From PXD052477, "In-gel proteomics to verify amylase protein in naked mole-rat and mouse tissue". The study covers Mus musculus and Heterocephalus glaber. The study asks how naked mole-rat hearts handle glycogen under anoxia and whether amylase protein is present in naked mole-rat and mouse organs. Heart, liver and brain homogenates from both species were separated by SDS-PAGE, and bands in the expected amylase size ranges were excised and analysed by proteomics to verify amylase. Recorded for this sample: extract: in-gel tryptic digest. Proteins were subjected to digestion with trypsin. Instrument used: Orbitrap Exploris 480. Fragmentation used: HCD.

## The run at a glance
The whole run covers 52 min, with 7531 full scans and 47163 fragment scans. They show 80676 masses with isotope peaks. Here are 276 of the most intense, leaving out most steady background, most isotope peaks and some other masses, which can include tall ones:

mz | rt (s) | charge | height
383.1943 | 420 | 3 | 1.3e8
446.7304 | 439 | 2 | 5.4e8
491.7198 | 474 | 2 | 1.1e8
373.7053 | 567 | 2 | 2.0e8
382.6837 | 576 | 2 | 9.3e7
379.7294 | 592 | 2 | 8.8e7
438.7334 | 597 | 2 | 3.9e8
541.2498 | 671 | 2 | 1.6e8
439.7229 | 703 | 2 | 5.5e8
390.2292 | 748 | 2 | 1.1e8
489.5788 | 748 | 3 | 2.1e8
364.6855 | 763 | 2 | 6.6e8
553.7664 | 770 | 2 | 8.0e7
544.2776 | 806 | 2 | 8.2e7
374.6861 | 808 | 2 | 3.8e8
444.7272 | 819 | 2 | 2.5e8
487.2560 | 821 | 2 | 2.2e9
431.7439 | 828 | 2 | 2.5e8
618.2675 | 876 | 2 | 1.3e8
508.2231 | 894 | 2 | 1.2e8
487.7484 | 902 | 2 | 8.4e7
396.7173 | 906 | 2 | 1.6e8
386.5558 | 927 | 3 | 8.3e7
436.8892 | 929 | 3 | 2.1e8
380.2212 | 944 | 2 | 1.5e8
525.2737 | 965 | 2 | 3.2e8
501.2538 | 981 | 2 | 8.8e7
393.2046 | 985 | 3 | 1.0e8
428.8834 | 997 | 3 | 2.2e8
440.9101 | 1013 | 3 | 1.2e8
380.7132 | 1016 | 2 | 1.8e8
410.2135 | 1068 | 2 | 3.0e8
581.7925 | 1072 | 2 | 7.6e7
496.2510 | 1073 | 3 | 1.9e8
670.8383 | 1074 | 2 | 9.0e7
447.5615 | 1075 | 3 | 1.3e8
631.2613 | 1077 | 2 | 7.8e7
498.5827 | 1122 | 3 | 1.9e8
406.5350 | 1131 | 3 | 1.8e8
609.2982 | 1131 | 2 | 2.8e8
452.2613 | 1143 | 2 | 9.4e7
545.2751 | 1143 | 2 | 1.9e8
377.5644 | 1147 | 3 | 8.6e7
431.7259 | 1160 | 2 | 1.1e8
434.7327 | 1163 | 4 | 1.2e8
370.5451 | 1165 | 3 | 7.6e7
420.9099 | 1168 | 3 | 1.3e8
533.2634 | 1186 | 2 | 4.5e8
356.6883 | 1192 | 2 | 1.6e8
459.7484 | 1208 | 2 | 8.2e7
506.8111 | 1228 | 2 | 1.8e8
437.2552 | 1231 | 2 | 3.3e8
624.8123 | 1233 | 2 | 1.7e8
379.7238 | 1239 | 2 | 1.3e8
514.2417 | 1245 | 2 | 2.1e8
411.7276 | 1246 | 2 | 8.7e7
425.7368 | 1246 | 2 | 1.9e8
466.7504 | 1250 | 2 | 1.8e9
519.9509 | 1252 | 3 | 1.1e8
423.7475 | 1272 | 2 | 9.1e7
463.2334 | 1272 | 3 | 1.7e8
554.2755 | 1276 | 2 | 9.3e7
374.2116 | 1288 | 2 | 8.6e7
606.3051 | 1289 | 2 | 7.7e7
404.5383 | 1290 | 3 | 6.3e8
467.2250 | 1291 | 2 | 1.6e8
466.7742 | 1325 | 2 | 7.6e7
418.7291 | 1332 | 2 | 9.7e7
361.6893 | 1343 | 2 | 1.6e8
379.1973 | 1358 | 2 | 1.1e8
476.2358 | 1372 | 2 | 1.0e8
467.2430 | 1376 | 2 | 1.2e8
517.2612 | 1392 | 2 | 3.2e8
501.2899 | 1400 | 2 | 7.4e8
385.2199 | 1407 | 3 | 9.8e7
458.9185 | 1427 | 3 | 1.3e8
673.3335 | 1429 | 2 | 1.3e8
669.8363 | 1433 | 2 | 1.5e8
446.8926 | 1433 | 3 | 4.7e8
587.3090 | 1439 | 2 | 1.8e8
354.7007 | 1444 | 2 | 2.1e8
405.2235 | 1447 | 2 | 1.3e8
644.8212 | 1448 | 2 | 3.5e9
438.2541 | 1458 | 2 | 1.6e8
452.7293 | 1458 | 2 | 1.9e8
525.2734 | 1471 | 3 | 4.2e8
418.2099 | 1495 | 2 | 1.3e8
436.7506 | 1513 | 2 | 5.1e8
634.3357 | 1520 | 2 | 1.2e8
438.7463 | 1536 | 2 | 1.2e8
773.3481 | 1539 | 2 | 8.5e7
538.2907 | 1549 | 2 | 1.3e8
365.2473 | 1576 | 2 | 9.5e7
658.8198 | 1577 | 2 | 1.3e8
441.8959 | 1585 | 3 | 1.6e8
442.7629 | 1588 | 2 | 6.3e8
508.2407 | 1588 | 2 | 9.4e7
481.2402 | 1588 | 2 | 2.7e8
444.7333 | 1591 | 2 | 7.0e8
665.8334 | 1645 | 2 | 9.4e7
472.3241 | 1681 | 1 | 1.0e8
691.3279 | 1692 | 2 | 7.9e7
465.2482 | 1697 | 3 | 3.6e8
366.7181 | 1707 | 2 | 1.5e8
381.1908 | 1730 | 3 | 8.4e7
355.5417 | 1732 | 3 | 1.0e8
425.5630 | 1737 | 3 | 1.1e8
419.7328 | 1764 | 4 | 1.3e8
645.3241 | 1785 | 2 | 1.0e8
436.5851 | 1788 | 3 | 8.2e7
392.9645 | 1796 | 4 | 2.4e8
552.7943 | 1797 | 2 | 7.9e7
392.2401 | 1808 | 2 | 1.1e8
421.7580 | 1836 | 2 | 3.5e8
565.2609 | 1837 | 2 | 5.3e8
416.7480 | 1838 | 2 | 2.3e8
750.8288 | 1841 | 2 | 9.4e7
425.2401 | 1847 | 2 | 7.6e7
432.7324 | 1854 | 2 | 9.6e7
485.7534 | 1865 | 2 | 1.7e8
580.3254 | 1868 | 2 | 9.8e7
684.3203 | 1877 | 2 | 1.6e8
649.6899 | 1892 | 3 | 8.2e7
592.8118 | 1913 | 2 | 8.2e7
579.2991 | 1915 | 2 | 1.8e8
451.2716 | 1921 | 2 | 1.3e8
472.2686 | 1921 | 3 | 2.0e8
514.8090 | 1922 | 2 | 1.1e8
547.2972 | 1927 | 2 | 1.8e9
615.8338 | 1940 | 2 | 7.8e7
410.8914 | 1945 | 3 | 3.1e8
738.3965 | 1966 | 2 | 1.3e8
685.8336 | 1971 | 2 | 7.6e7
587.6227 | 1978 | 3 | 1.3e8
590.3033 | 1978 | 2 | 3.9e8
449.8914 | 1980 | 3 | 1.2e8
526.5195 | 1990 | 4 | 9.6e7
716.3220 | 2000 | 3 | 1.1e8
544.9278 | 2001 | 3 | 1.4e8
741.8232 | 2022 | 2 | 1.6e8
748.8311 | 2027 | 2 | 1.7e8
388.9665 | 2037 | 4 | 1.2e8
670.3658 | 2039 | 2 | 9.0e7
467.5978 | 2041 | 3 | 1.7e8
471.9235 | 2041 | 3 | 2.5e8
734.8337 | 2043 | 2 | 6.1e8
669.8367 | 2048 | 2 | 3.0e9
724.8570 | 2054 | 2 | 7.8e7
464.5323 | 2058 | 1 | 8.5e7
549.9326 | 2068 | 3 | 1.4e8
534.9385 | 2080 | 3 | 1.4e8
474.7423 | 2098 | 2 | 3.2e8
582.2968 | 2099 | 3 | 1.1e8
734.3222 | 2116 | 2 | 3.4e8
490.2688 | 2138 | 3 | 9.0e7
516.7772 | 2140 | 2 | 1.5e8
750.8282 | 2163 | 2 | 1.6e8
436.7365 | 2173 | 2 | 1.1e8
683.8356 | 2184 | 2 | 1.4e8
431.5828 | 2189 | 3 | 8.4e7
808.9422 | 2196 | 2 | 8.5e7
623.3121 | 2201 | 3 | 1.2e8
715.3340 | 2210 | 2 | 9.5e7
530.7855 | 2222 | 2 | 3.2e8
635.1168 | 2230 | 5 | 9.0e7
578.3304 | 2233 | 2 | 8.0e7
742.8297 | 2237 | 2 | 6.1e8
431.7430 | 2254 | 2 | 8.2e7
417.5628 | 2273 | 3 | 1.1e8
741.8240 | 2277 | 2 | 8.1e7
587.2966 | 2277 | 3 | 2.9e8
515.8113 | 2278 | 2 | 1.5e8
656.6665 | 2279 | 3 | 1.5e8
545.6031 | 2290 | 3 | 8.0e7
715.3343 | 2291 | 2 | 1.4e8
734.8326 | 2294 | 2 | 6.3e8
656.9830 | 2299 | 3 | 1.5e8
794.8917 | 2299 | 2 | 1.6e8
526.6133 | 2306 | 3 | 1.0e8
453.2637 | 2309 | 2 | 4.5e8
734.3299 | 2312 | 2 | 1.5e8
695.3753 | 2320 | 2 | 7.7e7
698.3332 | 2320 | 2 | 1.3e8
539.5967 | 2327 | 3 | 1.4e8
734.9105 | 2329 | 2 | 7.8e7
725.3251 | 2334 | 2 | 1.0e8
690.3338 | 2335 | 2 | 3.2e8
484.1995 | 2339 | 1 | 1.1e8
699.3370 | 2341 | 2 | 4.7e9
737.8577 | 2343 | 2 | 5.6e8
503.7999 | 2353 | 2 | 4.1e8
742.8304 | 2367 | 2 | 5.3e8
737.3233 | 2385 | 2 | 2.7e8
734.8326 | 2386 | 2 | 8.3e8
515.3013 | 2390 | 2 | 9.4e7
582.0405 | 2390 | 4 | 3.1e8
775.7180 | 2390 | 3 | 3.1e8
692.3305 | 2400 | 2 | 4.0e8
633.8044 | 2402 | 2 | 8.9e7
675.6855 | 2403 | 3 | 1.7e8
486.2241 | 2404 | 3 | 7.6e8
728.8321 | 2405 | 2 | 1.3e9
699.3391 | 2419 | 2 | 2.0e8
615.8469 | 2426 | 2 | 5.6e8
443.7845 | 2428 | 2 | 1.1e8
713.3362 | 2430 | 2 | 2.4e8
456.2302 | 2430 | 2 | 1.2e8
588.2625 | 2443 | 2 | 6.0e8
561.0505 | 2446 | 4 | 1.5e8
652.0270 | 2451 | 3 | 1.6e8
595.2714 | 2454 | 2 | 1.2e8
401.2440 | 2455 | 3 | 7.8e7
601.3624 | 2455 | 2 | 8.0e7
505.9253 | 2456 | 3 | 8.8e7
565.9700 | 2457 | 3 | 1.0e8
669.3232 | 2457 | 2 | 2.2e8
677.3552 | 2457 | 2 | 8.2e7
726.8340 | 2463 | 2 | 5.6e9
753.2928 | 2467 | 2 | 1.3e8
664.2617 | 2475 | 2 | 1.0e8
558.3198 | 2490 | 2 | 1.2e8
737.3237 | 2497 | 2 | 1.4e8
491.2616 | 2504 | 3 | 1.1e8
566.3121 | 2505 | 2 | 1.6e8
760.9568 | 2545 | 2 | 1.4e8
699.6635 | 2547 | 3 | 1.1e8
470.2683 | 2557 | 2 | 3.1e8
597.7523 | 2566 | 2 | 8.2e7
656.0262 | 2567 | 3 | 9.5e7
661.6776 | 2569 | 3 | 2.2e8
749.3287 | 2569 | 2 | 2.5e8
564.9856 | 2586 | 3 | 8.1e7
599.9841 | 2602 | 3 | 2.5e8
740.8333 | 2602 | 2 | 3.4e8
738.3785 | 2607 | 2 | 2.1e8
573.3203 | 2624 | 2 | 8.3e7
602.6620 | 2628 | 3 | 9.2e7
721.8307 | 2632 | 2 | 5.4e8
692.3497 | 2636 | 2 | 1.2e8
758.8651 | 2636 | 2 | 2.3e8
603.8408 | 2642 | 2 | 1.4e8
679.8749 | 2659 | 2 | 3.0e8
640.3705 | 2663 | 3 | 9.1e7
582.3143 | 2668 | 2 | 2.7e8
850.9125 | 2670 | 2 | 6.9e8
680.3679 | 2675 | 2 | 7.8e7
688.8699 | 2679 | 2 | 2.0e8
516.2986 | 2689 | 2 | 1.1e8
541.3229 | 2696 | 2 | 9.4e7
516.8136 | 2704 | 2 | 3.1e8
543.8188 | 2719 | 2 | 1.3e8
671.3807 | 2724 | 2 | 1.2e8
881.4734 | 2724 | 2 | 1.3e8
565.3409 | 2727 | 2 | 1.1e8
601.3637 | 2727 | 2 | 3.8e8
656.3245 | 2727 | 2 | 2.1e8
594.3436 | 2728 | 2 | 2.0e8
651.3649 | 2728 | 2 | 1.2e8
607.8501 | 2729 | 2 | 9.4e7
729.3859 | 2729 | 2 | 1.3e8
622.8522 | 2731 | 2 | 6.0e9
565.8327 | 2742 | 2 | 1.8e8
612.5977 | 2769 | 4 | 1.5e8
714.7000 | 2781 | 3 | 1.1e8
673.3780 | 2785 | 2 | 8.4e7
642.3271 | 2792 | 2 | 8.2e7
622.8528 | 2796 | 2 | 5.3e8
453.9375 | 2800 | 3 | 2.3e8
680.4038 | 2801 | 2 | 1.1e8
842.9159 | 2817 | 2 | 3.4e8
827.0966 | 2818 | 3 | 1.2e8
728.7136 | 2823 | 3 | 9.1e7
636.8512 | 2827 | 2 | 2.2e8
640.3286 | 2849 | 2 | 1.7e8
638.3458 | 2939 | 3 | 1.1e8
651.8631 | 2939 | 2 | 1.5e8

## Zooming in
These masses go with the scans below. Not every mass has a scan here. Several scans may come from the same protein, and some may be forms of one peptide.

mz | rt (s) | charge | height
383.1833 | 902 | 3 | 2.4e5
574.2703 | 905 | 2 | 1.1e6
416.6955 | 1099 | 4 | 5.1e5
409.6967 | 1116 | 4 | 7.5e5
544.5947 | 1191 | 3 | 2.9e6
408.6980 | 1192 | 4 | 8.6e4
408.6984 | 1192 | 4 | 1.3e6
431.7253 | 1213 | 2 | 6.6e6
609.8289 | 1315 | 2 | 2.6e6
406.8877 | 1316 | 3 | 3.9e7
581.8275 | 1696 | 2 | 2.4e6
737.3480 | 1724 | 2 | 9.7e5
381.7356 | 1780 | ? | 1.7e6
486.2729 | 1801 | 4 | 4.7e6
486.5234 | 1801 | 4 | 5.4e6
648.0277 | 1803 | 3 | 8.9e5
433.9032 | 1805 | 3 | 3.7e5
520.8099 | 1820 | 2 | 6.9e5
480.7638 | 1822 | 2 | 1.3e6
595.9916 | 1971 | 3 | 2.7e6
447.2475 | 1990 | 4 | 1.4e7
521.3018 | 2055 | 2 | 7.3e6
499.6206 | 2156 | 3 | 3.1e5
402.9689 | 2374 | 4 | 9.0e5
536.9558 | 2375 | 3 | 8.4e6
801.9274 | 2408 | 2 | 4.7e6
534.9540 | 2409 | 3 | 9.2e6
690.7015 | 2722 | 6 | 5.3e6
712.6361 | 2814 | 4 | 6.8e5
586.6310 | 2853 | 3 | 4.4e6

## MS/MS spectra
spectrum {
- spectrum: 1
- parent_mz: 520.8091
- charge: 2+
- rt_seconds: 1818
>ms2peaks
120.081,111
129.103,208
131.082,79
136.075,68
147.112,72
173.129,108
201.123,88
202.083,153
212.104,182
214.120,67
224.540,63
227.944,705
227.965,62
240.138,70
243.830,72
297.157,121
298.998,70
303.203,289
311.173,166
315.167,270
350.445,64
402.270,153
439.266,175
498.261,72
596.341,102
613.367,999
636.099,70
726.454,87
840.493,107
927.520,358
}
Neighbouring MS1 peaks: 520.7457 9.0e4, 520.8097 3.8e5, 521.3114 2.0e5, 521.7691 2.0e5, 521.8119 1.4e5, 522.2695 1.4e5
Identified fragments: y5 613.37; y8 927.52; b3 315.17; y1-H2O 129.10; b3-H2O 297.16; y5-NH3 596.34; y6 726.45; y1 147.11
Peptide: LNSLLQPQK
Confidence: 55%
Not ruled out: LSNLLQPQK 20%
The peaks leave doubt about the order of one residue pair.
Protein: Autophagy-related protein 2 homolog B isoform X1 (Atg2b, A0AAX6NU89, Heterocephalus glaber), if the peptide is right

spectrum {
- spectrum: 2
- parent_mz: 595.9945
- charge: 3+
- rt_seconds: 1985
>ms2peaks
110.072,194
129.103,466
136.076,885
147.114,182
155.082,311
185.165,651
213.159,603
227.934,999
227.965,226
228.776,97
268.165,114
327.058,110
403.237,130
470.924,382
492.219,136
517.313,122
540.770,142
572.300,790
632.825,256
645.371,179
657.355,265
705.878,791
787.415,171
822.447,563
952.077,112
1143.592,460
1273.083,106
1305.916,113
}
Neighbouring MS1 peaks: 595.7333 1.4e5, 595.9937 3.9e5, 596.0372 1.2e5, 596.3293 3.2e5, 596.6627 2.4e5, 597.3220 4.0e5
Identified fragments: imm(Y) 136.08; y13++ 705.88; y10++ 572.30; a2 185.17; b2 213.16; y7 822.45; y1-H2O 129.10; y10 1143.59; y13+++ 470.92; internal-PG 155.08; y12++ 657.36; imm(H) 110.07; y1 147.11; y14++ 787.42; internal-PQHE 492.22; internal-PGL 268.17
Peptide: VLYPGLPSHPQHELAK
Confidence: 90%
Not ruled out: none in contention
Protein: Cystathionine gamma-lyase (GW7_08730, G5C4T8, Heterocephalus glaber)

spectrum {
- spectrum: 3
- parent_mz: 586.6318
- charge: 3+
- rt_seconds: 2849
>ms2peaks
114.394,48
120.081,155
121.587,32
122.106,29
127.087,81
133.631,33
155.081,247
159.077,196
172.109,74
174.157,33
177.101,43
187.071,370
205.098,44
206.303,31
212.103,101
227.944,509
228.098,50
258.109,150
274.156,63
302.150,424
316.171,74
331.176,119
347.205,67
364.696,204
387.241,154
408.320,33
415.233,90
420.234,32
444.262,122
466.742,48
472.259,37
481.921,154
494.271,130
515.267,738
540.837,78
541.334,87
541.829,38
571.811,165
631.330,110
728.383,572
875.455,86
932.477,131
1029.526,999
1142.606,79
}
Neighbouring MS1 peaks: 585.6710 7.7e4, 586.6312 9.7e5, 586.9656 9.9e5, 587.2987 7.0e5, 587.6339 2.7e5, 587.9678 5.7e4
Identified fragments: y9 1029.53; y9++ 515.27; y6 728.38; internal-PGF 302.15; b2 187.07; internal-GP 155.08; y6++ 364.70; a2 159.08; y10++ 571.81; imm(F) 120.08; b3 258.11; y8 932.48; y4 494.27; y5 631.33; internal-GPG 212.10; internal-PGFL 415.23; y7 875.46; internal-GP-CO 127.09; y10 1142.61; y5++ 316.17; y3 347.21; y8++ 466.74; internal-GF 205.10; internal-GF-CO 177.10
Peptide: DAAGPGFLPGFPHFATR
Confidence: 99%
Not ruled out: none in contention
Protein: Cystathionine gamma-lyase (GW7_08730, G5C4T8, Heterocephalus glaber)

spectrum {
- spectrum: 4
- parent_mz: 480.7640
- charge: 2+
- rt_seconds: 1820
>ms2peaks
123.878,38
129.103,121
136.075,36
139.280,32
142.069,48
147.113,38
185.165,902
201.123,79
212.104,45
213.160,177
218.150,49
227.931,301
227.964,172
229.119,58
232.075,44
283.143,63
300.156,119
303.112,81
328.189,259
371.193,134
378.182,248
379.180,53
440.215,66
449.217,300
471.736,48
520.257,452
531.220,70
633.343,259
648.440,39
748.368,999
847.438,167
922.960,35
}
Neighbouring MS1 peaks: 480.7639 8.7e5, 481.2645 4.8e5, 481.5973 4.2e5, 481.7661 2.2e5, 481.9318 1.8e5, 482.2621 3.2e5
Identified fragments: y7 748.37; a2 185.17; y5 520.26; y4 449.22; y6 633.34; b3 328.19; y3 378.18; b2 213.16; y8 847.44; internal-DIAA 371.19; y1-H2O 129.10; internal-DIA 300.16; internal-AAC(+57.02) 303.11; y2-NH3 201.12; internal-DI 229.12; y2 218.15; internal-AC(+57.02) 232.08; y1 147.11
Peptide: LVDIAAC(+57.02)AK
Confidence: 99%
Not ruled out: none in contention
Protein: Cystathionine gamma-lyase (GW7_08730, G5C4T8, Heterocephalus glaber)

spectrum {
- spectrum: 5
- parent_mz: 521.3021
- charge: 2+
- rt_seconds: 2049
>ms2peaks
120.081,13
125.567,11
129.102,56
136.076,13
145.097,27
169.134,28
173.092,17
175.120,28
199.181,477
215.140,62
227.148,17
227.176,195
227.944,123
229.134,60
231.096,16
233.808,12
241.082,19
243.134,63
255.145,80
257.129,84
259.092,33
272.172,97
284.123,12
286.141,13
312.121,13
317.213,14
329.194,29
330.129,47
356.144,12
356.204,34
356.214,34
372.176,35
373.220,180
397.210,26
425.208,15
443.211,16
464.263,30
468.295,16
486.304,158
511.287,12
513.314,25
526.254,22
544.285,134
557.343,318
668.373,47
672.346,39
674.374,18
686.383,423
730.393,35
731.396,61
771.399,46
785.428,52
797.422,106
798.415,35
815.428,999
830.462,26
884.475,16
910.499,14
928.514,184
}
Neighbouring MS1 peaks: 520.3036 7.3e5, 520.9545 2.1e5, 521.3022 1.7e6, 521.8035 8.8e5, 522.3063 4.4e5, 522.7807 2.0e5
Identified fragments: y7 815.43; a2 199.18; y6 686.38; y5 557.34; b2 227.18; y8 928.51; y3 373.22; y4 486.30; y7-H2O 797.42; y2 272.17; y2-NH3 255.15; internal-LE 243.13; internal-IT 215.14; y6-H2O 668.37; internal-EEA 330.13; internal-LEE 372.18; b3 356.21; internal-EE 259.09; y1 175.12; internal-EE-H2O 241.08; y4-H2O 468.30; internal-LEEA 443.21; internal-EE-CO 231.10; y8-H2O 910.50; internal-EEA-H2O 312.12
Peptide: LLEEAITPR
Confidence: 99%
Not ruled out: none in contention
Protein: Cystathionine gamma-lyase (GW7_08730, G5C4T8, Heterocephalus glaber)

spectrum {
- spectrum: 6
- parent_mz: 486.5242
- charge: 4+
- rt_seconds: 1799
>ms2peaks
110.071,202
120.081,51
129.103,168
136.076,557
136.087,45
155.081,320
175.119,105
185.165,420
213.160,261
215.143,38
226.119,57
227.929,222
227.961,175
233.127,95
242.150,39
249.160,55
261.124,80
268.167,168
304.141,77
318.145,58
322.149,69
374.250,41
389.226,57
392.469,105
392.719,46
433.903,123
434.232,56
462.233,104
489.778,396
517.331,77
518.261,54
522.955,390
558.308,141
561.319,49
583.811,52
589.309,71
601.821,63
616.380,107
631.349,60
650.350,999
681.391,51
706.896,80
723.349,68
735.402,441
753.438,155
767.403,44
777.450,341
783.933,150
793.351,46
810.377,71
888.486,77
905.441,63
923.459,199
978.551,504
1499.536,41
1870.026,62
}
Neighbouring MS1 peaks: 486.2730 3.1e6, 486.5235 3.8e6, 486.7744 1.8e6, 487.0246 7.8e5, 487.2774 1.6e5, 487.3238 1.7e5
Identified fragments: y11++ 650.35; imm(Y) 136.08; y8 978.55; y13++ 735.40; a2 185.17; y8++ 489.78; y14+++ 522.96; internal-PG 155.08; b2 213.16; imm(H) 110.07; internal-PGL 268.17; y6 753.44; y14++ 783.93; y9++ 558.31; y11+++ 433.90; y5 616.38; y14++++ 392.47; y1 175.12; internal-YP-CO 233.13; y12++ 706.90; internal-YP 261.12; internal-PSH-H2O 304.14; internal-PGLPSH 589.31; internal-PSH 322.15; y10++ 601.82; internal-YPG 318.15; internal-PQ 226.12; y14++++ 13C 392.72; y3 374.25
Peptide: VLYPGLPSHPQHELAKR via the M+1 peak
Confidence: 99%
Not ruled out: none in contention
Protein: Cystathionine gamma-lyase (GW7_08730, G5C4T8, Heterocephalus glaber)

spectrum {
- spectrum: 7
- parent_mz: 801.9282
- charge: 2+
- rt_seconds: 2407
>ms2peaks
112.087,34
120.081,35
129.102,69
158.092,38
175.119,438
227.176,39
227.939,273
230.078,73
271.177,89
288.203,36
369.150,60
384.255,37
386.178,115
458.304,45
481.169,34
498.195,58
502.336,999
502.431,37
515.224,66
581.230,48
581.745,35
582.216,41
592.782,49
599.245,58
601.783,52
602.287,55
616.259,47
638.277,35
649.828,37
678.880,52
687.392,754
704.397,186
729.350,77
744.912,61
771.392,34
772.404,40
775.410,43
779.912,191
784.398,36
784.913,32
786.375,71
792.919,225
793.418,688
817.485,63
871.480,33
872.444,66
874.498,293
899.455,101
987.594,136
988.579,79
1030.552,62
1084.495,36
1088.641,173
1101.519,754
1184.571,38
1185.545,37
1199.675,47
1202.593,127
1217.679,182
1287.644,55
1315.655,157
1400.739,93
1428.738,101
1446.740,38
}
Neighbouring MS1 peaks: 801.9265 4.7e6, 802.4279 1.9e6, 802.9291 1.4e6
Identified fragments: y4 502.34; y12++ 687.39; b10 1101.52; precursor-NH3++ 793.42; y1 175.12; y8 874.50; precursor-H2O++ 792.92; y6 704.40; y11 1217.68; y10 1088.64; b12 1315.66; y9 987.59; b3 386.18; b13 1428.74; b8 899.46; a13 1400.74; y2-NH3 271.18; b6 729.35; b2 230.08; b7 786.38; b4 515.22; y7 817.49; y13++ 744.91; b3-NH3 369.15; b4-NH3 498.20; b5-NH3 599.25; b11++ 13C 602.29; b11++ 601.78; y12-NH3++ 678.88; b11-H2O++ 592.78; y11-H2O 1199.68; b5 616.26; internal-LI 227.18; y1-NH3 158.09; b11-H2O 1184.57; b12-NH3++ 649.83; b11-NH3 1185.55; y3-NH3 384.26; b10-NH3 1084.50; y2 288.20; imm(R-NH3) 112.09
Peptide: NDRETLGISDTLIR
Confidence: 99%
Not ruled out: none in contention
Protein: Cystathionine gamma-lyase (GW7_08730, G5C4T8, Heterocephalus glaber)

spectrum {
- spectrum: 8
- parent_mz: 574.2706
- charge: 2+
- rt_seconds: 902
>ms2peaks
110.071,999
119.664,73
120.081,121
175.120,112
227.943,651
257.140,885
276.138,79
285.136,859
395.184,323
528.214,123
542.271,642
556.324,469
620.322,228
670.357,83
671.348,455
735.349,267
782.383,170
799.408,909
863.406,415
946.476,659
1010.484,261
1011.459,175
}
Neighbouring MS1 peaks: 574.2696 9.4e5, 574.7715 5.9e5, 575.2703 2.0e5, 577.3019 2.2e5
Identified fragments: imm(H) 110.07; y8-CH4SO 799.41; a2 257.14; b2 285.14; y9-CH4SO 946.48; precursor-CH4SO++ 542.27; y6-CH4SO 556.32; y7-CH4SO 671.35; y8 863.41; b3-H2O 395.18; y7 735.35; y9 1010.48; y6 620.32; imm(F) 120.08; y1 175.12; internal-FQ 276.14
Peptide: HFQN(+0.98)GM(+15.99)AVAR
Confidence: 99%
Not ruled out: none in contention
Protein: Cystathionine gamma-lyase (GW7_08730, G5C4T8, Heterocephalus glaber)

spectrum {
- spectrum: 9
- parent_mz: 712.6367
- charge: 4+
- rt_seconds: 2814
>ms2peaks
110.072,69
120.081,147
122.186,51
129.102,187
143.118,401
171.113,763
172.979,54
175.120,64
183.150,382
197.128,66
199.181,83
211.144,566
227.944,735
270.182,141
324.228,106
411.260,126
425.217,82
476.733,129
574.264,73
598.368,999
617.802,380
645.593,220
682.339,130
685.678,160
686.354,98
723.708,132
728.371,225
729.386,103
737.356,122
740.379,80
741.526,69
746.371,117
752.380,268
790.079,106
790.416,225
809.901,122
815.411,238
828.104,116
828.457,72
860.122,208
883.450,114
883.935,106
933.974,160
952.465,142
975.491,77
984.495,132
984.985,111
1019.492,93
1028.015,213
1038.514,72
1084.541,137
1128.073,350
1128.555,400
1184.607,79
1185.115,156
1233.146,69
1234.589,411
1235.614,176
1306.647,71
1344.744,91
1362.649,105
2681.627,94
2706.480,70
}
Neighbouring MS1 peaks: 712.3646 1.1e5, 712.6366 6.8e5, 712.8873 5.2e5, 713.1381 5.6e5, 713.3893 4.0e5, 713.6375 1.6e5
Identified fragments: b2 171.11; internal-PL 211.14; y11 1234.59; a2 143.12; internal-PL-CO 183.15; y11++ 617.80; y21++ 1128.07; y21+++ 752.38; y7 815.41; y22+++ 13C 790.42; y6 728.37; y19++ 1028.02; y24+++ 860.12; y19+++ 685.68; y17++ 933.97; y22++ 13C 1185.12; imm(F) 120.08; y8 952.47; b3 270.18; y20++ 1084.54; y18++ 984.50; y8++ 476.73; internal-PLIS 411.26; y14-NH3++ 737.36; y15++ 809.90; y16++ 883.45; y22+++ 790.08; internal-PLI 324.23; y13 1362.65; y19-NH3++ 1019.49; y3 425.22; y22++ 1184.61; y18-H2O++ 975.49; imm(H) 110.07; internal-VP 197.13; y1 175.12
Peptide: AVVPLISLSTTFKQGAPGQHSGFVYSR
Confidence: 99%
Not ruled out: none in contention
Protein: Cystathionine gamma-lyase (GW7_08730, G5C4T8, Heterocephalus glaber)

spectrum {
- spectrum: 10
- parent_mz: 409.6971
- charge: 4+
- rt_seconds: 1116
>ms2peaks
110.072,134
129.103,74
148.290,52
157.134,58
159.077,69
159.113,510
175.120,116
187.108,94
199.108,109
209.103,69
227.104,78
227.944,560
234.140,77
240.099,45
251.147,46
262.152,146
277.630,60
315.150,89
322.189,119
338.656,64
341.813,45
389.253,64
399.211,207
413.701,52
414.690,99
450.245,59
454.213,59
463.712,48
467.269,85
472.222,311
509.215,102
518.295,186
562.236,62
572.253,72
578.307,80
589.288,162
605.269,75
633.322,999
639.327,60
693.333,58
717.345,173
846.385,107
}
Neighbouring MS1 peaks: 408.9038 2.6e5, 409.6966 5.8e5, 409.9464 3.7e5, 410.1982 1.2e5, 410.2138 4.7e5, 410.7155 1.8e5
Identified fragments: y7++ 472.22; y3 399.21; y5 717.35; y4 589.29; y2 262.15; imm(H) 110.07; b3 322.19; y1 175.12; y6 846.39; y6-H2O++ 414.69; y7+++ 315.15; b6 578.31; y4-NH3 572.25; b7-NH3++ 338.66; b5 450.25; a2 157.13; b7 693.33; y7-NH3++ 463.71
Peptide: AIHAGQDPEQW(+3.99)HSR
Confidence: 90%
Not ruled out: none in contention
Protein: Cystathionine gamma-lyase (GW7_08730, G5C4T8, Heterocephalus glaber)

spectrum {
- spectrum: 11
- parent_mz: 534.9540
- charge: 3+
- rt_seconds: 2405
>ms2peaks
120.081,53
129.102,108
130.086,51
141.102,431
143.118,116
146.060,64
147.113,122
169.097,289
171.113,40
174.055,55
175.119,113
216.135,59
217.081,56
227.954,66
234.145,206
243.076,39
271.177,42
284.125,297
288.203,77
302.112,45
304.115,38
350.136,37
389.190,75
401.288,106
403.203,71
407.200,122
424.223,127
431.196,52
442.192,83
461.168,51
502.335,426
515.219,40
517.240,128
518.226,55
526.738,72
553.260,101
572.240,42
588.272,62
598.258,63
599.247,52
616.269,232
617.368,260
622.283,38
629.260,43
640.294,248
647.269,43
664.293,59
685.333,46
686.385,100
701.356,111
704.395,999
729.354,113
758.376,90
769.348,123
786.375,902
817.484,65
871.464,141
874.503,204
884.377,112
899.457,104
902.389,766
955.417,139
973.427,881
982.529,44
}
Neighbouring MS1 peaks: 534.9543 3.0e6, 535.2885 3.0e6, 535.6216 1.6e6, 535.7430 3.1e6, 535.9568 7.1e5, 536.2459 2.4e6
Same neutral mass as scan 7, at another charge and at about the same time. The peaks in common include scan 7's b7, b8, y1, y2, y4, y6, y7 and y8.
Identified fragments: y6 704.40; b7 786.38; y4 502.34; y5 617.37; b5 616.27; y8 874.50; a8 871.46; b7-NH3 769.35; internal-LG-CO 143.12; y1 175.12; b6 729.35; a6 701.36; y3 401.29; b8 899.46; y6-H2O 686.39; a7 758.38; y2 288.20; y7 817.48; b5-H2O 598.26; a5 588.27; internal-DT 217.08; b5-NH3 599.25; y2-NH3 271.18; b4 515.22; internal-LG 171.11; internal-SDT 304.12
Peptide: NDRETLGISDTLIR
Confidence: 99%
Not ruled out: none in contention
Protein: Cystathionine gamma-lyase (GW7_08730, G5C4T8, Heterocephalus glaber)

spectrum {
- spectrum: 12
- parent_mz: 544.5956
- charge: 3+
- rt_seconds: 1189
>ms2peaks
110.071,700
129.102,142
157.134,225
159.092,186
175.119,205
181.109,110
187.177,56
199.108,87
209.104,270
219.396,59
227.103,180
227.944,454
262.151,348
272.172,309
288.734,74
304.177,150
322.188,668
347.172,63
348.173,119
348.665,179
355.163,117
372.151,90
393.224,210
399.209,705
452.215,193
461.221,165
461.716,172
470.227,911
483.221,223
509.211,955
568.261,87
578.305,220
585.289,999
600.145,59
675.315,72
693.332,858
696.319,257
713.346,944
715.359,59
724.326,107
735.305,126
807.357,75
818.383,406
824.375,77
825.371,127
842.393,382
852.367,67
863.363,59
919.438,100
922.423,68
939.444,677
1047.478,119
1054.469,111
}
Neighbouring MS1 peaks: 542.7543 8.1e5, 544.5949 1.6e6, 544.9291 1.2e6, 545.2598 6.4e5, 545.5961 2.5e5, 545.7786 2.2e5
Against scan 10, the neutral mass is about 3.99 Da lighter. The peaks in common include scan 10's b3, b6, b7, y1, y2 and y3. Shifted by that mass, divided by the ion's charge: scan 10's y4 to 585.29, y5 to 713.35, y6 to 842.39, y7++ to 470.23.
Identified fragments: y4 585.29; y5 713.35; y7++ 470.23; b7 693.33; y3 399.21; imm(H) 110.07; y7 939.44; b3 322.19; y6 842.39; y2 262.15; internal-HA 209.10; y5-NH3 696.32; a2 157.13; y12+++ 483.22; b6 578.31; b4 393.22; y1 175.12; imm(W) 159.09; internal-PE 227.10; y5-NH3++ 348.67; y7-NH3++ 461.72; y7-H2O++ 461.22; b3-H2O 304.18; y6-NH3 825.37; b10 1047.48; y5-H2O++ 348.17; internal-PEQ 355.16; y8 1054.47; internal-HA-CO 181.11; y12++ 724.33; internal-AGQD 372.15; internal-PE-CO 199.11; y4-NH3 568.26; y6-H2O 824.38; b7-H2O 675.32; y7-NH3 922.42; b7++ 347.17
Peptide: AIHAGQDPEQWHSR
Confidence: 99%
Not ruled out: none in contention
Protein: Cystathionine gamma-lyase (GW7_08730, G5C4T8, Heterocephalus glaber)

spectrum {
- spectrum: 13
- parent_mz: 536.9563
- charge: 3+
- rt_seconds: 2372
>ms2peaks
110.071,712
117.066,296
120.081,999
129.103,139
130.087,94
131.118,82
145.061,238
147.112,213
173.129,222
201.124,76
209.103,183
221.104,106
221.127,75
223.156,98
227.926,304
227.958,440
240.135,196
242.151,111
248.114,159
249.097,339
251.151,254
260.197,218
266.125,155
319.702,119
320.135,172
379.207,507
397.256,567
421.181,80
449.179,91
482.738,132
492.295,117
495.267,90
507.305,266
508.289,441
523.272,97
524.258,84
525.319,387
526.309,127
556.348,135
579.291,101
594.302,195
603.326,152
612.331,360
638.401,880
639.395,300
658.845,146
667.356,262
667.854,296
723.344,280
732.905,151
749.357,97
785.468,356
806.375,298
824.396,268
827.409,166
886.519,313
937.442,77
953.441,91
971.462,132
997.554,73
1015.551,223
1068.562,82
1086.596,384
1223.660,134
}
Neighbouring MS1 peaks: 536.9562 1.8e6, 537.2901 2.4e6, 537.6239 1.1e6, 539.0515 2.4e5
Identified fragments: imm(F) 120.08; y5 638.40; imm(H) 110.07; y3 397.26; internal-LQH 379.21; y8++ 508.29; y4 525.32; y9 1086.60; y10++ 612.33; y6 785.47; y7 886.52; b8-H2O 806.38; a2 117.07; y11-NH3++ 667.85; b7 723.34; b8 824.40; y4-H2O 507.31; y11-H2O++ 667.36; internal-HL 251.15; b2 145.06; y8 1015.55; internal-SL-CO 173.13; y2 260.20; y1 147.11; b3-H2O 240.14; b6 594.30; internal-HA 209.10; internal-QH 266.13; y10-H2O++ 603.33; y12++ 732.91; y1-H2O 129.10; y10 1223.66; b9 971.46; y5++ 319.70; internal-LQHL 492.30; internal-LQ 242.15; internal-HL-CO 223.16; b5 523.27; y1-NH3 130.09; b9-H2O 953.44; a5 495.27; internal-SL 201.12; y8-H2O 997.55
Peptide: GSLQHAETFLQHLK
Confidence: 99%
Not ruled out: none in contention
Protein: Cystathionine gamma-lyase (GW7_08730, G5C4T8, Heterocephalus glaber)

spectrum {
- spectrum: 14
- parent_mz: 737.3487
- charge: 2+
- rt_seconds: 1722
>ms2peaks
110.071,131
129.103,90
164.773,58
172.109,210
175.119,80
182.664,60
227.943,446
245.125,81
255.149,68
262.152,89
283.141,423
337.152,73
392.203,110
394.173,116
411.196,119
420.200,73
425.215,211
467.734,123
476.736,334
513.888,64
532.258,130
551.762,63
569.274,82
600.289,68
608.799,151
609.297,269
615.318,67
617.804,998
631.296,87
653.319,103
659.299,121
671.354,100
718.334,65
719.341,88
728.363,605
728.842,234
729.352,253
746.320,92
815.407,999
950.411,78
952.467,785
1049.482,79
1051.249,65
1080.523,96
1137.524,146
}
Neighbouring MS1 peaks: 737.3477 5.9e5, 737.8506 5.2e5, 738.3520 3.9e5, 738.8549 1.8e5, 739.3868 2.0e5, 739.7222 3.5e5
Compared with scan 9, the neutral mass is about 1373.83 Da lighter. Shared peaks include scan 9's y1, y3, y6, y7, y8, y8++ and y11++.
Identified fragments: y7 815.41; y11++ 617.80; y8 952.47; y6 728.36; internal-PGQ 283.14; y8++ 476.74; y11-NH3++ 609.30; precursor-NH3++ 728.84; y3 425.22; y11-H2O++ 608.80; imm(H) 110.07; y9-NH3++ 532.26; y8-H2O++ 467.73; b7 659.30; b5 394.17; y12++ 653.32; y5 671.35; y9 1080.52; b8 746.32; y2 262.15; a7 631.30; y10++ 569.27; y2-NH3 245.13; y1 175.12; b11 1049.48; b10 950.41; internal-PGQH 420.20; b4 337.15
Peptide: (-17.03)-QGAPGQHSGFVYSR
Confidence: 99%
Not ruled out: none in contention
Protein: Cystathionine gamma-lyase (GW7_08730, G5C4T8, Heterocephalus glaber)

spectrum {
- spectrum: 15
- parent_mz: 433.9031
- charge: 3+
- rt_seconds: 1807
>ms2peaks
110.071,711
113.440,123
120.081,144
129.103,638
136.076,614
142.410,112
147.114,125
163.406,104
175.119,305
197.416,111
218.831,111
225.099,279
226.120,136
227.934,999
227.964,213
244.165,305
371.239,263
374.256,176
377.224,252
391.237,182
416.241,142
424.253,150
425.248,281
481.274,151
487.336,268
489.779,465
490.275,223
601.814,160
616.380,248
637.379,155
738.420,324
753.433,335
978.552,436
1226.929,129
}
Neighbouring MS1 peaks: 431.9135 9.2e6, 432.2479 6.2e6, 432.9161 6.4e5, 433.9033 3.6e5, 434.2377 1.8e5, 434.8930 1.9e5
Identified fragments: imm(H) 110.07; y8++ 489.78; y8 978.55; y6 753.43; y1 175.12; y4 487.34; y6++ 377.22; y5 616.38; y3 374.26; y10++ 601.81
Peptide: PSHPQHELAKR
Confidence: 99%
Not ruled out: none in contention
Protein: Cystathionine gamma-lyase (GW7_08730, G5C4T8, Heterocephalus glaber)

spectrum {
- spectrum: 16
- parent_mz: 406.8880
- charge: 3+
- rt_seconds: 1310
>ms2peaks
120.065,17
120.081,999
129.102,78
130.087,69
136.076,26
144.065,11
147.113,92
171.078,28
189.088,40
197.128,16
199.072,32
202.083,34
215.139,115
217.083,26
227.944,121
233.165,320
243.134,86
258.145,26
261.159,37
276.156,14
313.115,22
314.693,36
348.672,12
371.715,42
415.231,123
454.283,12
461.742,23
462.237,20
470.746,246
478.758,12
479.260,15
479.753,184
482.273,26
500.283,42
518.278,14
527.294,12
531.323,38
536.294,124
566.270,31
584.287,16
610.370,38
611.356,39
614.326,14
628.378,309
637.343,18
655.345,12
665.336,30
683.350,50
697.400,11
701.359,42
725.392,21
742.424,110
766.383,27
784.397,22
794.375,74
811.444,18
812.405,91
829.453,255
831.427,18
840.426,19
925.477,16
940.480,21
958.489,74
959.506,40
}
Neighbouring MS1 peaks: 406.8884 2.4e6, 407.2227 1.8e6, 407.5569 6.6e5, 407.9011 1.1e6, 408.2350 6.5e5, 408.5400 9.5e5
Identified fragments: imm(F) 120.08; a2 233.17; y5 628.38; y7 829.45; y8-H2O++ 470.75; y8++ 479.75; y9++ 536.29; y7++ 415.23; internal-LE-CO 215.14; y6 742.42; y1 147.11; internal-LE 243.13; y1-H2O 129.10; y8 958.49; y1-NH3 130.09; y6++ 371.72; internal-ES-CO 189.09; y5-NH3 611.36; y5-H2O 610.37; y4 531.32; b2 261.16; y5++ 314.69; internal-SN 202.08; internal-ES-H2O 199.07; y2-H2O 258.15; internal-ES 217.08; internal-PRVE 482.27; y8-H2O 940.48; y6-NH3 725.39; y7-H2O 811.44; y2 276.16; y9-H2O++ 527.29
Peptide: FLESNPRVEK
Confidence: 99%
Not ruled out: none in contention
Protein: Cystathionine gamma-lyase (GW7_08730, G5C4T8, Heterocephalus glaber)

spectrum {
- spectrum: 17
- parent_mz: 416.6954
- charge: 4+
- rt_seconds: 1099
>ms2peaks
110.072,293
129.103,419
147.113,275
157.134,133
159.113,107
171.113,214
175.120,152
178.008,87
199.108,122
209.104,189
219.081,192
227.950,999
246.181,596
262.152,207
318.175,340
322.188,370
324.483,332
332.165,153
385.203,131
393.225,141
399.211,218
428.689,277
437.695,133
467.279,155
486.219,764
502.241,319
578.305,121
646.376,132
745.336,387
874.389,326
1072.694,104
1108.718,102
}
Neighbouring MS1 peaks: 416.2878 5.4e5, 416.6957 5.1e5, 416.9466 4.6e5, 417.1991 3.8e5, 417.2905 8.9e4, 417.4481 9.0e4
Compared with scan 12, the neutral mass is about 31.99 Da heavier. Shared peaks include that scan's b3, b4, b6, y1, y2 and y3. Shifted by that mass, divided by the ion's charge: scan 12's y5 to 745.34, y6 to 874.39, y7++ to 486.22.
Identified fragments: y7++ 486.22; y5 745.34; b3 322.19; y7+++ 324.48; y6 874.39; imm(H) 110.07; y6-H2O++ 428.69; y3 399.21; y2 262.15; internal-HA 209.10; y1 175.12; b4 393.23; a2 157.13; y6++ 437.70; b6 578.31
Peptide: AIHAGQDPEQW(+31.99)HSR
Confidence: 85%
Not ruled out: none in contention
Protein: Cystathionine gamma-lyase (GW7_08730, G5C4T8, Heterocephalus glaber)

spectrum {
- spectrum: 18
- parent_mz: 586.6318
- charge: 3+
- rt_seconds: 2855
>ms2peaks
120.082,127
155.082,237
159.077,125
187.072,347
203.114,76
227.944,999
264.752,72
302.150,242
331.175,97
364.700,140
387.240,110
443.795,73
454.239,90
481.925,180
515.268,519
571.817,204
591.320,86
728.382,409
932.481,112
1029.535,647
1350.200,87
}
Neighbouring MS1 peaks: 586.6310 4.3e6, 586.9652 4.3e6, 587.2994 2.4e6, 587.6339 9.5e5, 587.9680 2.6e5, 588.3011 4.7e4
Same precursor as scan 3 and at about the same time. Shared peaks include that scan's b2, y6, y6++, y8, y9, y9++ and y10++.
Identified fragments: y9 1029.54; y9++ 515.27; y6 728.38; b2 187.07; internal-PGF 302.15; internal-GP 155.08; y10++ 571.82; y6++ 364.70; imm(F) 120.08; a2 159.08; y8 932.48
Peptide: DAAGPGFLPGFPHFATR
Confidence: 90%
Not ruled out: none in contention
Protein: Cystathionine gamma-lyase (GW7_08730, G5C4T8, Heterocephalus glaber)

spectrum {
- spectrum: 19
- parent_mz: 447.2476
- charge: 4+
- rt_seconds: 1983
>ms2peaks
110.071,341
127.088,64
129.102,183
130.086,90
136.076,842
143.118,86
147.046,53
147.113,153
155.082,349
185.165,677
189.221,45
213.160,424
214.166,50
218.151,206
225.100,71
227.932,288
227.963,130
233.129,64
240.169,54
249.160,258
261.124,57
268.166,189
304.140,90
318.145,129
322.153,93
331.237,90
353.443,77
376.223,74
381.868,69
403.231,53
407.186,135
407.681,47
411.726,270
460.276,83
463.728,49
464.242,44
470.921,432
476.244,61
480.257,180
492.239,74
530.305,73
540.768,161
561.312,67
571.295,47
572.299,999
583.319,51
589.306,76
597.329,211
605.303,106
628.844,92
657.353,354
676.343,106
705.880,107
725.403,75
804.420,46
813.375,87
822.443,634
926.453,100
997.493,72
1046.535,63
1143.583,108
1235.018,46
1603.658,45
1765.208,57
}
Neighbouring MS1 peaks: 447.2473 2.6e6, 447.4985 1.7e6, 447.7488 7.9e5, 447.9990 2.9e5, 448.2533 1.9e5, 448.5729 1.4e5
The same neutral mass as scan 2, at another charge and at about the same time. Recurring here: scan 2's b2, y1, y7, y10, y10++, y12++, y13++ and y13+++.
Identified fragments: y10++ 572.30; imm(Y) 136.08; a2 185.17; y7 822.44; y13+++ 470.92; b2 213.16; y12++ 657.35; internal-PG 155.08; imm(H) 110.07; y7++ 411.73; y5 597.33; y2 218.15; internal-PGL 268.17; y1-H2O 129.10; y8++ 480.26; y1 147.11; internal-YPG 318.15; y10 1143.58; y13++ 705.88; internal-PQHEL 605.30; internal-PQHELA 676.34; internal-PSH 322.15; y11++ 628.84; internal-PSH-H2O 304.14; y3 331.24; y1-NH3 130.09; y4 460.28; y13++++ 353.44; internal-PGLPSH 589.31; y6 725.40; b3 376.22; b5 530.31; internal-SH 225.10; y10+++ 381.87; internal-YP-CO 233.13; internal-PG-CO 127.09; y9 1046.54; internal-YP 261.12; b2 13C 214.17
Peptide: VLYPGLPSHPQHELAK
Confidence: 99%
Not ruled out: none in contention
Protein: Cystathionine gamma-lyase (GW7_08730, G5C4T8, Heterocephalus glaber)

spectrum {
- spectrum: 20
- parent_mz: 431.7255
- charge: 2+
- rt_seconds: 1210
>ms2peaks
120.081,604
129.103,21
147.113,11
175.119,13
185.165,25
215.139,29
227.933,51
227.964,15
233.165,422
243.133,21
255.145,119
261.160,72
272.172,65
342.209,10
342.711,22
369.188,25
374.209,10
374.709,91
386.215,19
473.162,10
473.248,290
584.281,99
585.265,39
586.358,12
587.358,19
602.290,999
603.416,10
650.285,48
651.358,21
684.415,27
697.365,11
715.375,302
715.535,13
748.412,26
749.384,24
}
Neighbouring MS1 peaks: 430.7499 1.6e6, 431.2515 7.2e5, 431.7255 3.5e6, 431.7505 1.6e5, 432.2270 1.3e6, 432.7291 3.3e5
Compared with scan 16, the neutral mass is about 356.21 Da lighter. The peaks in common include scan 16's b2. Shifted by that mass: scan 16's y4 to 175.12 (y1 here), y5 to 272.17 (y2 here), y6 to 386.22 (y3 here), y7 to 473.25 (y4 here), y8 to 602.29 (y5 here).
Identified fragments: y5 602.29; imm(F) 120.08; a2 233.17; y6 715.38; y4 473.25; y2-NH3 255.15; y5-H2O 584.28; b2 261.16; y2 272.17; y5-NH3 585.27; internal-LE-CO 215.14; y3-NH3 369.19; internal-LE 243.13; y3 386.22; y1 175.12; y6-H2O 697.37
Peptide: FLESNPR
Confidence: 99%
Not ruled out: none in contention
Protein: Cystathionine gamma-lyase (GW7_08730, G5C4T8, Heterocephalus glaber)

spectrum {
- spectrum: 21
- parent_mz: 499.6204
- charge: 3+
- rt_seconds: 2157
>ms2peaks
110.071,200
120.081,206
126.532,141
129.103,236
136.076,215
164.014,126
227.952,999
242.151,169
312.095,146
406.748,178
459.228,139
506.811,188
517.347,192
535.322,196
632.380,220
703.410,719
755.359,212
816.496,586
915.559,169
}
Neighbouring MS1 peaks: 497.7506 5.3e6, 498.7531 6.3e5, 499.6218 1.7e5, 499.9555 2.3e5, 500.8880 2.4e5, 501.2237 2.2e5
Identified fragments: y6 703.41; y7 816.50; y1-H2O 129.10; y5 632.38; y10++ 535.32; y4 517.35; y9++ 506.81; b2 242.15; y8 915.56
Peptide: IQDAGPVLADTLRK
Confidence: 99%
Not ruled out: none in contention
Protein: Hydroxyacid-oxoacid transhydrogenase, mitochondrial (Adhfe1, A0AAX6P236, Heterocephalus glaber)

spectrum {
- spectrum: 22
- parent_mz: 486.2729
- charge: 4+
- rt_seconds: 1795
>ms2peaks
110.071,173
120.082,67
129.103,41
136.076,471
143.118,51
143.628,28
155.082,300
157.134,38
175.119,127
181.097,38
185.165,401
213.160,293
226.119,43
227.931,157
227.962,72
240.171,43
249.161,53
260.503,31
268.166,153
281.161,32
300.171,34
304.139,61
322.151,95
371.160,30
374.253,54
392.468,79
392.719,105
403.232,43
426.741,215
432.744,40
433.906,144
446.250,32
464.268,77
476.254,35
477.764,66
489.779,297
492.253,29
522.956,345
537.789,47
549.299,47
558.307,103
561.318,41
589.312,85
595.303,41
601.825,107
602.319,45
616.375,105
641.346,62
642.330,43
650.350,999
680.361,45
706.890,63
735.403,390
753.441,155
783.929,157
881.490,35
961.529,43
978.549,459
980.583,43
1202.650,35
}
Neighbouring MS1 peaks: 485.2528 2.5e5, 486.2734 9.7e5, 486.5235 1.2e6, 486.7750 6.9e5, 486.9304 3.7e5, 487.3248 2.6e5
Relative to scan 2, this peptide measures about 156.10 Da heavier. Shared peaks include scan 2's b2. Shifted by that mass, divided by the ion's charge: that scan's y7 to 978.55 (y8 here), y10++ to 650.35 (y11++ here), y12++ to 735.40 (y13++ here), y13++ to 783.93 (y14++ here), y13+++ to 522.96 (y14+++ here).
Identified fragments: y11++ 650.35; imm(Y) 136.08; y8 978.55; a2 185.17; y13++ 735.40; y14+++ 522.96; internal-PG 155.08; y8++ 489.78; b2 213.16; imm(H) 110.07; y14++ 783.93; y6 753.44; internal-PGL 268.17; y11+++ 433.91; y1 175.12; y10++ 601.83; y5 616.38; y14++++ 13C 392.72; y9++ 558.31; internal-PSH 322.15; internal-PGLPSH 589.31; y14++++ 392.47; y12++ 706.89; y11-H2O++ 641.35; internal-PSH-H2O 304.14; y3 374.25; y9-H2O++ 549.30; internal-PQ 226.12; y8-NH3 961.53; y10 1202.65; y7 881.49
Peptide: VLYPGLPSHPQHELAKR
Confidence: 99%
Not ruled out: none in contention
Protein: Cystathionine gamma-lyase (GW7_08730, G5C4T8, Heterocephalus glaber)

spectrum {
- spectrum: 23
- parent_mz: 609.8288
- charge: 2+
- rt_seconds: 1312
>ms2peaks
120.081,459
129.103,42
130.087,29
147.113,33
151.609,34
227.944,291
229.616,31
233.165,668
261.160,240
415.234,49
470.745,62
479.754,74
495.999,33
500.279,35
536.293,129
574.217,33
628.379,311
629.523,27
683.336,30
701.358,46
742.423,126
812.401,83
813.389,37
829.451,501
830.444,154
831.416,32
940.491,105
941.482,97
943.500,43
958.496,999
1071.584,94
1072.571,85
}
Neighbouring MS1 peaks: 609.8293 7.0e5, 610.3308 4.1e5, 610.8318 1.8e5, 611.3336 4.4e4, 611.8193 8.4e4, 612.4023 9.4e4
Same neutral mass as scan 16, at another charge and at about the same time. Recurring here: scan 16's y1, y5, y6, y7, y7++, y8, y8++ and y9++.
Identified fragments: y8 958.50; a2 233.17; y7 829.45; imm(F) 120.08; y5 628.38; b2 261.16; y9++ 536.29; y6 742.42; y8-H2O 940.49; y8-NH3 941.48; y9 1071.58; y8++ 479.75; y8-H2O++ 470.75; y7++ 415.23; b8 943.50; y1-H2O 129.10; y1 147.11; y1-NH3 130.09
Peptide: FLESNPRVEK
Confidence: 99%
Not ruled out: none in contention
Protein: Cystathionine gamma-lyase (GW7_08730, G5C4T8, Heterocephalus glaber)

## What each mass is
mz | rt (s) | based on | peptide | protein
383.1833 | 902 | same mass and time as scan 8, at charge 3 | HFQN(+0.98)GM(+15.99)AVAR | Cystathionine gamma-lyase (G5C4T8)
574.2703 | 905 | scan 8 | HFQN(+0.98)GM(+15.99)AVAR | Cystathionine gamma-lyase (G5C4T8)
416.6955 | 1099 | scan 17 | AIHAGQDPEQW(+31.99)HSR | Cystathionine gamma-lyase (G5C4T8)
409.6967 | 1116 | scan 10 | AIHAGQDPEQW(+3.99)HSR | Cystathionine gamma-lyase (G5C4T8)
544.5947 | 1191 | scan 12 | AIHAGQDPEQWHSR | Cystathionine gamma-lyase (G5C4T8)
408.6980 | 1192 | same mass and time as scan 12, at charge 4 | AIHAGQDPEQWHSR | Cystathionine gamma-lyase (G5C4T8)
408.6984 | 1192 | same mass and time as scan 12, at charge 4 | AIHAGQDPEQWHSR | Cystathionine gamma-lyase (G5C4T8)
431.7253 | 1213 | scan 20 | FLESNPR | Cystathionine gamma-lyase (G5C4T8)
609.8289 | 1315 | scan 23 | FLESNPRVEK | Cystathionine gamma-lyase (G5C4T8)
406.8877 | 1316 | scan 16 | FLESNPRVEK | Cystathionine gamma-lyase (G5C4T8)
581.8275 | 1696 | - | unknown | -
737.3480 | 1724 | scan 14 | (-17.03)-QGAPGQHSGFVYSR | Cystathionine gamma-lyase (G5C4T8)
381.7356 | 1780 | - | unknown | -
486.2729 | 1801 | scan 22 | VLYPGLPSHPQHELAKR | Cystathionine gamma-lyase (G5C4T8)
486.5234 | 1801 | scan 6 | VLYPGLPSHPQHELAKR via the M+1 peak | Cystathionine gamma-lyase (G5C4T8)
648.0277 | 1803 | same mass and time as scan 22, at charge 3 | VLYPGLPSHPQHELAKR | Cystathionine gamma-lyase (G5C4T8)
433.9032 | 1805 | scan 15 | PSHPQHELAKR | Cystathionine gamma-lyase (G5C4T8)
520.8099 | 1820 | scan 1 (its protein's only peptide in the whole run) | LNSLLQPQK (uncertain) | Atg2b, if the peptide is right (rests on one peptide)
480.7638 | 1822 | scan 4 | LVDIAAC(+57.02)AK | Cystathionine gamma-lyase (G5C4T8)
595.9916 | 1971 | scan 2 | VLYPGLPSHPQHELAK | Cystathionine gamma-lyase (G5C4T8)
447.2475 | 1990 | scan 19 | VLYPGLPSHPQHELAK | Cystathionine gamma-lyase (G5C4T8)
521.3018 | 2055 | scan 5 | LLEEAITPR | Cystathionine gamma-lyase (G5C4T8)
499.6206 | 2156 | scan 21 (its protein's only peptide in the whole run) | IQDAGPVLADTLRK | Adhfe1 (rests on one peptide)
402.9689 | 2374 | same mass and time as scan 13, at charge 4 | GSLQHAETFLQHLK | Cystathionine gamma-lyase (G5C4T8)
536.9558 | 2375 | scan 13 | GSLQHAETFLQHLK | Cystathionine gamma-lyase (G5C4T8)
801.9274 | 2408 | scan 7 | NDRETLGISDTLIR | Cystathionine gamma-lyase (G5C4T8)
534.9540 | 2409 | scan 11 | NDRETLGISDTLIR | Cystathionine gamma-lyase (G5C4T8)
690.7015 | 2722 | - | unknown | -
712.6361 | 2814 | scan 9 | AVVPLISLSTTFKQGAPGQHSGFVYSR | Cystathionine gamma-lyase (G5C4T8)
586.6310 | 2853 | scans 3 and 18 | DAAGPGFLPGFPHFATR | Cystathionine gamma-lyase (G5C4T8)

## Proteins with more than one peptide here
- Scans 2, 3, 4, 5, 6, 7, 8, 9, 10, 11, 12, 13, 14, 15, 16, 17, 18, 19, 20, 22 and 23: 14 peptides of Cystathionine gamma-lyase (GW7_08730, G5C4T8, Heterocephalus glaber). These scans cover residues 5-62, 142-150, 166-174, 305-341, 356-369 and 398-411 of its 446 residues.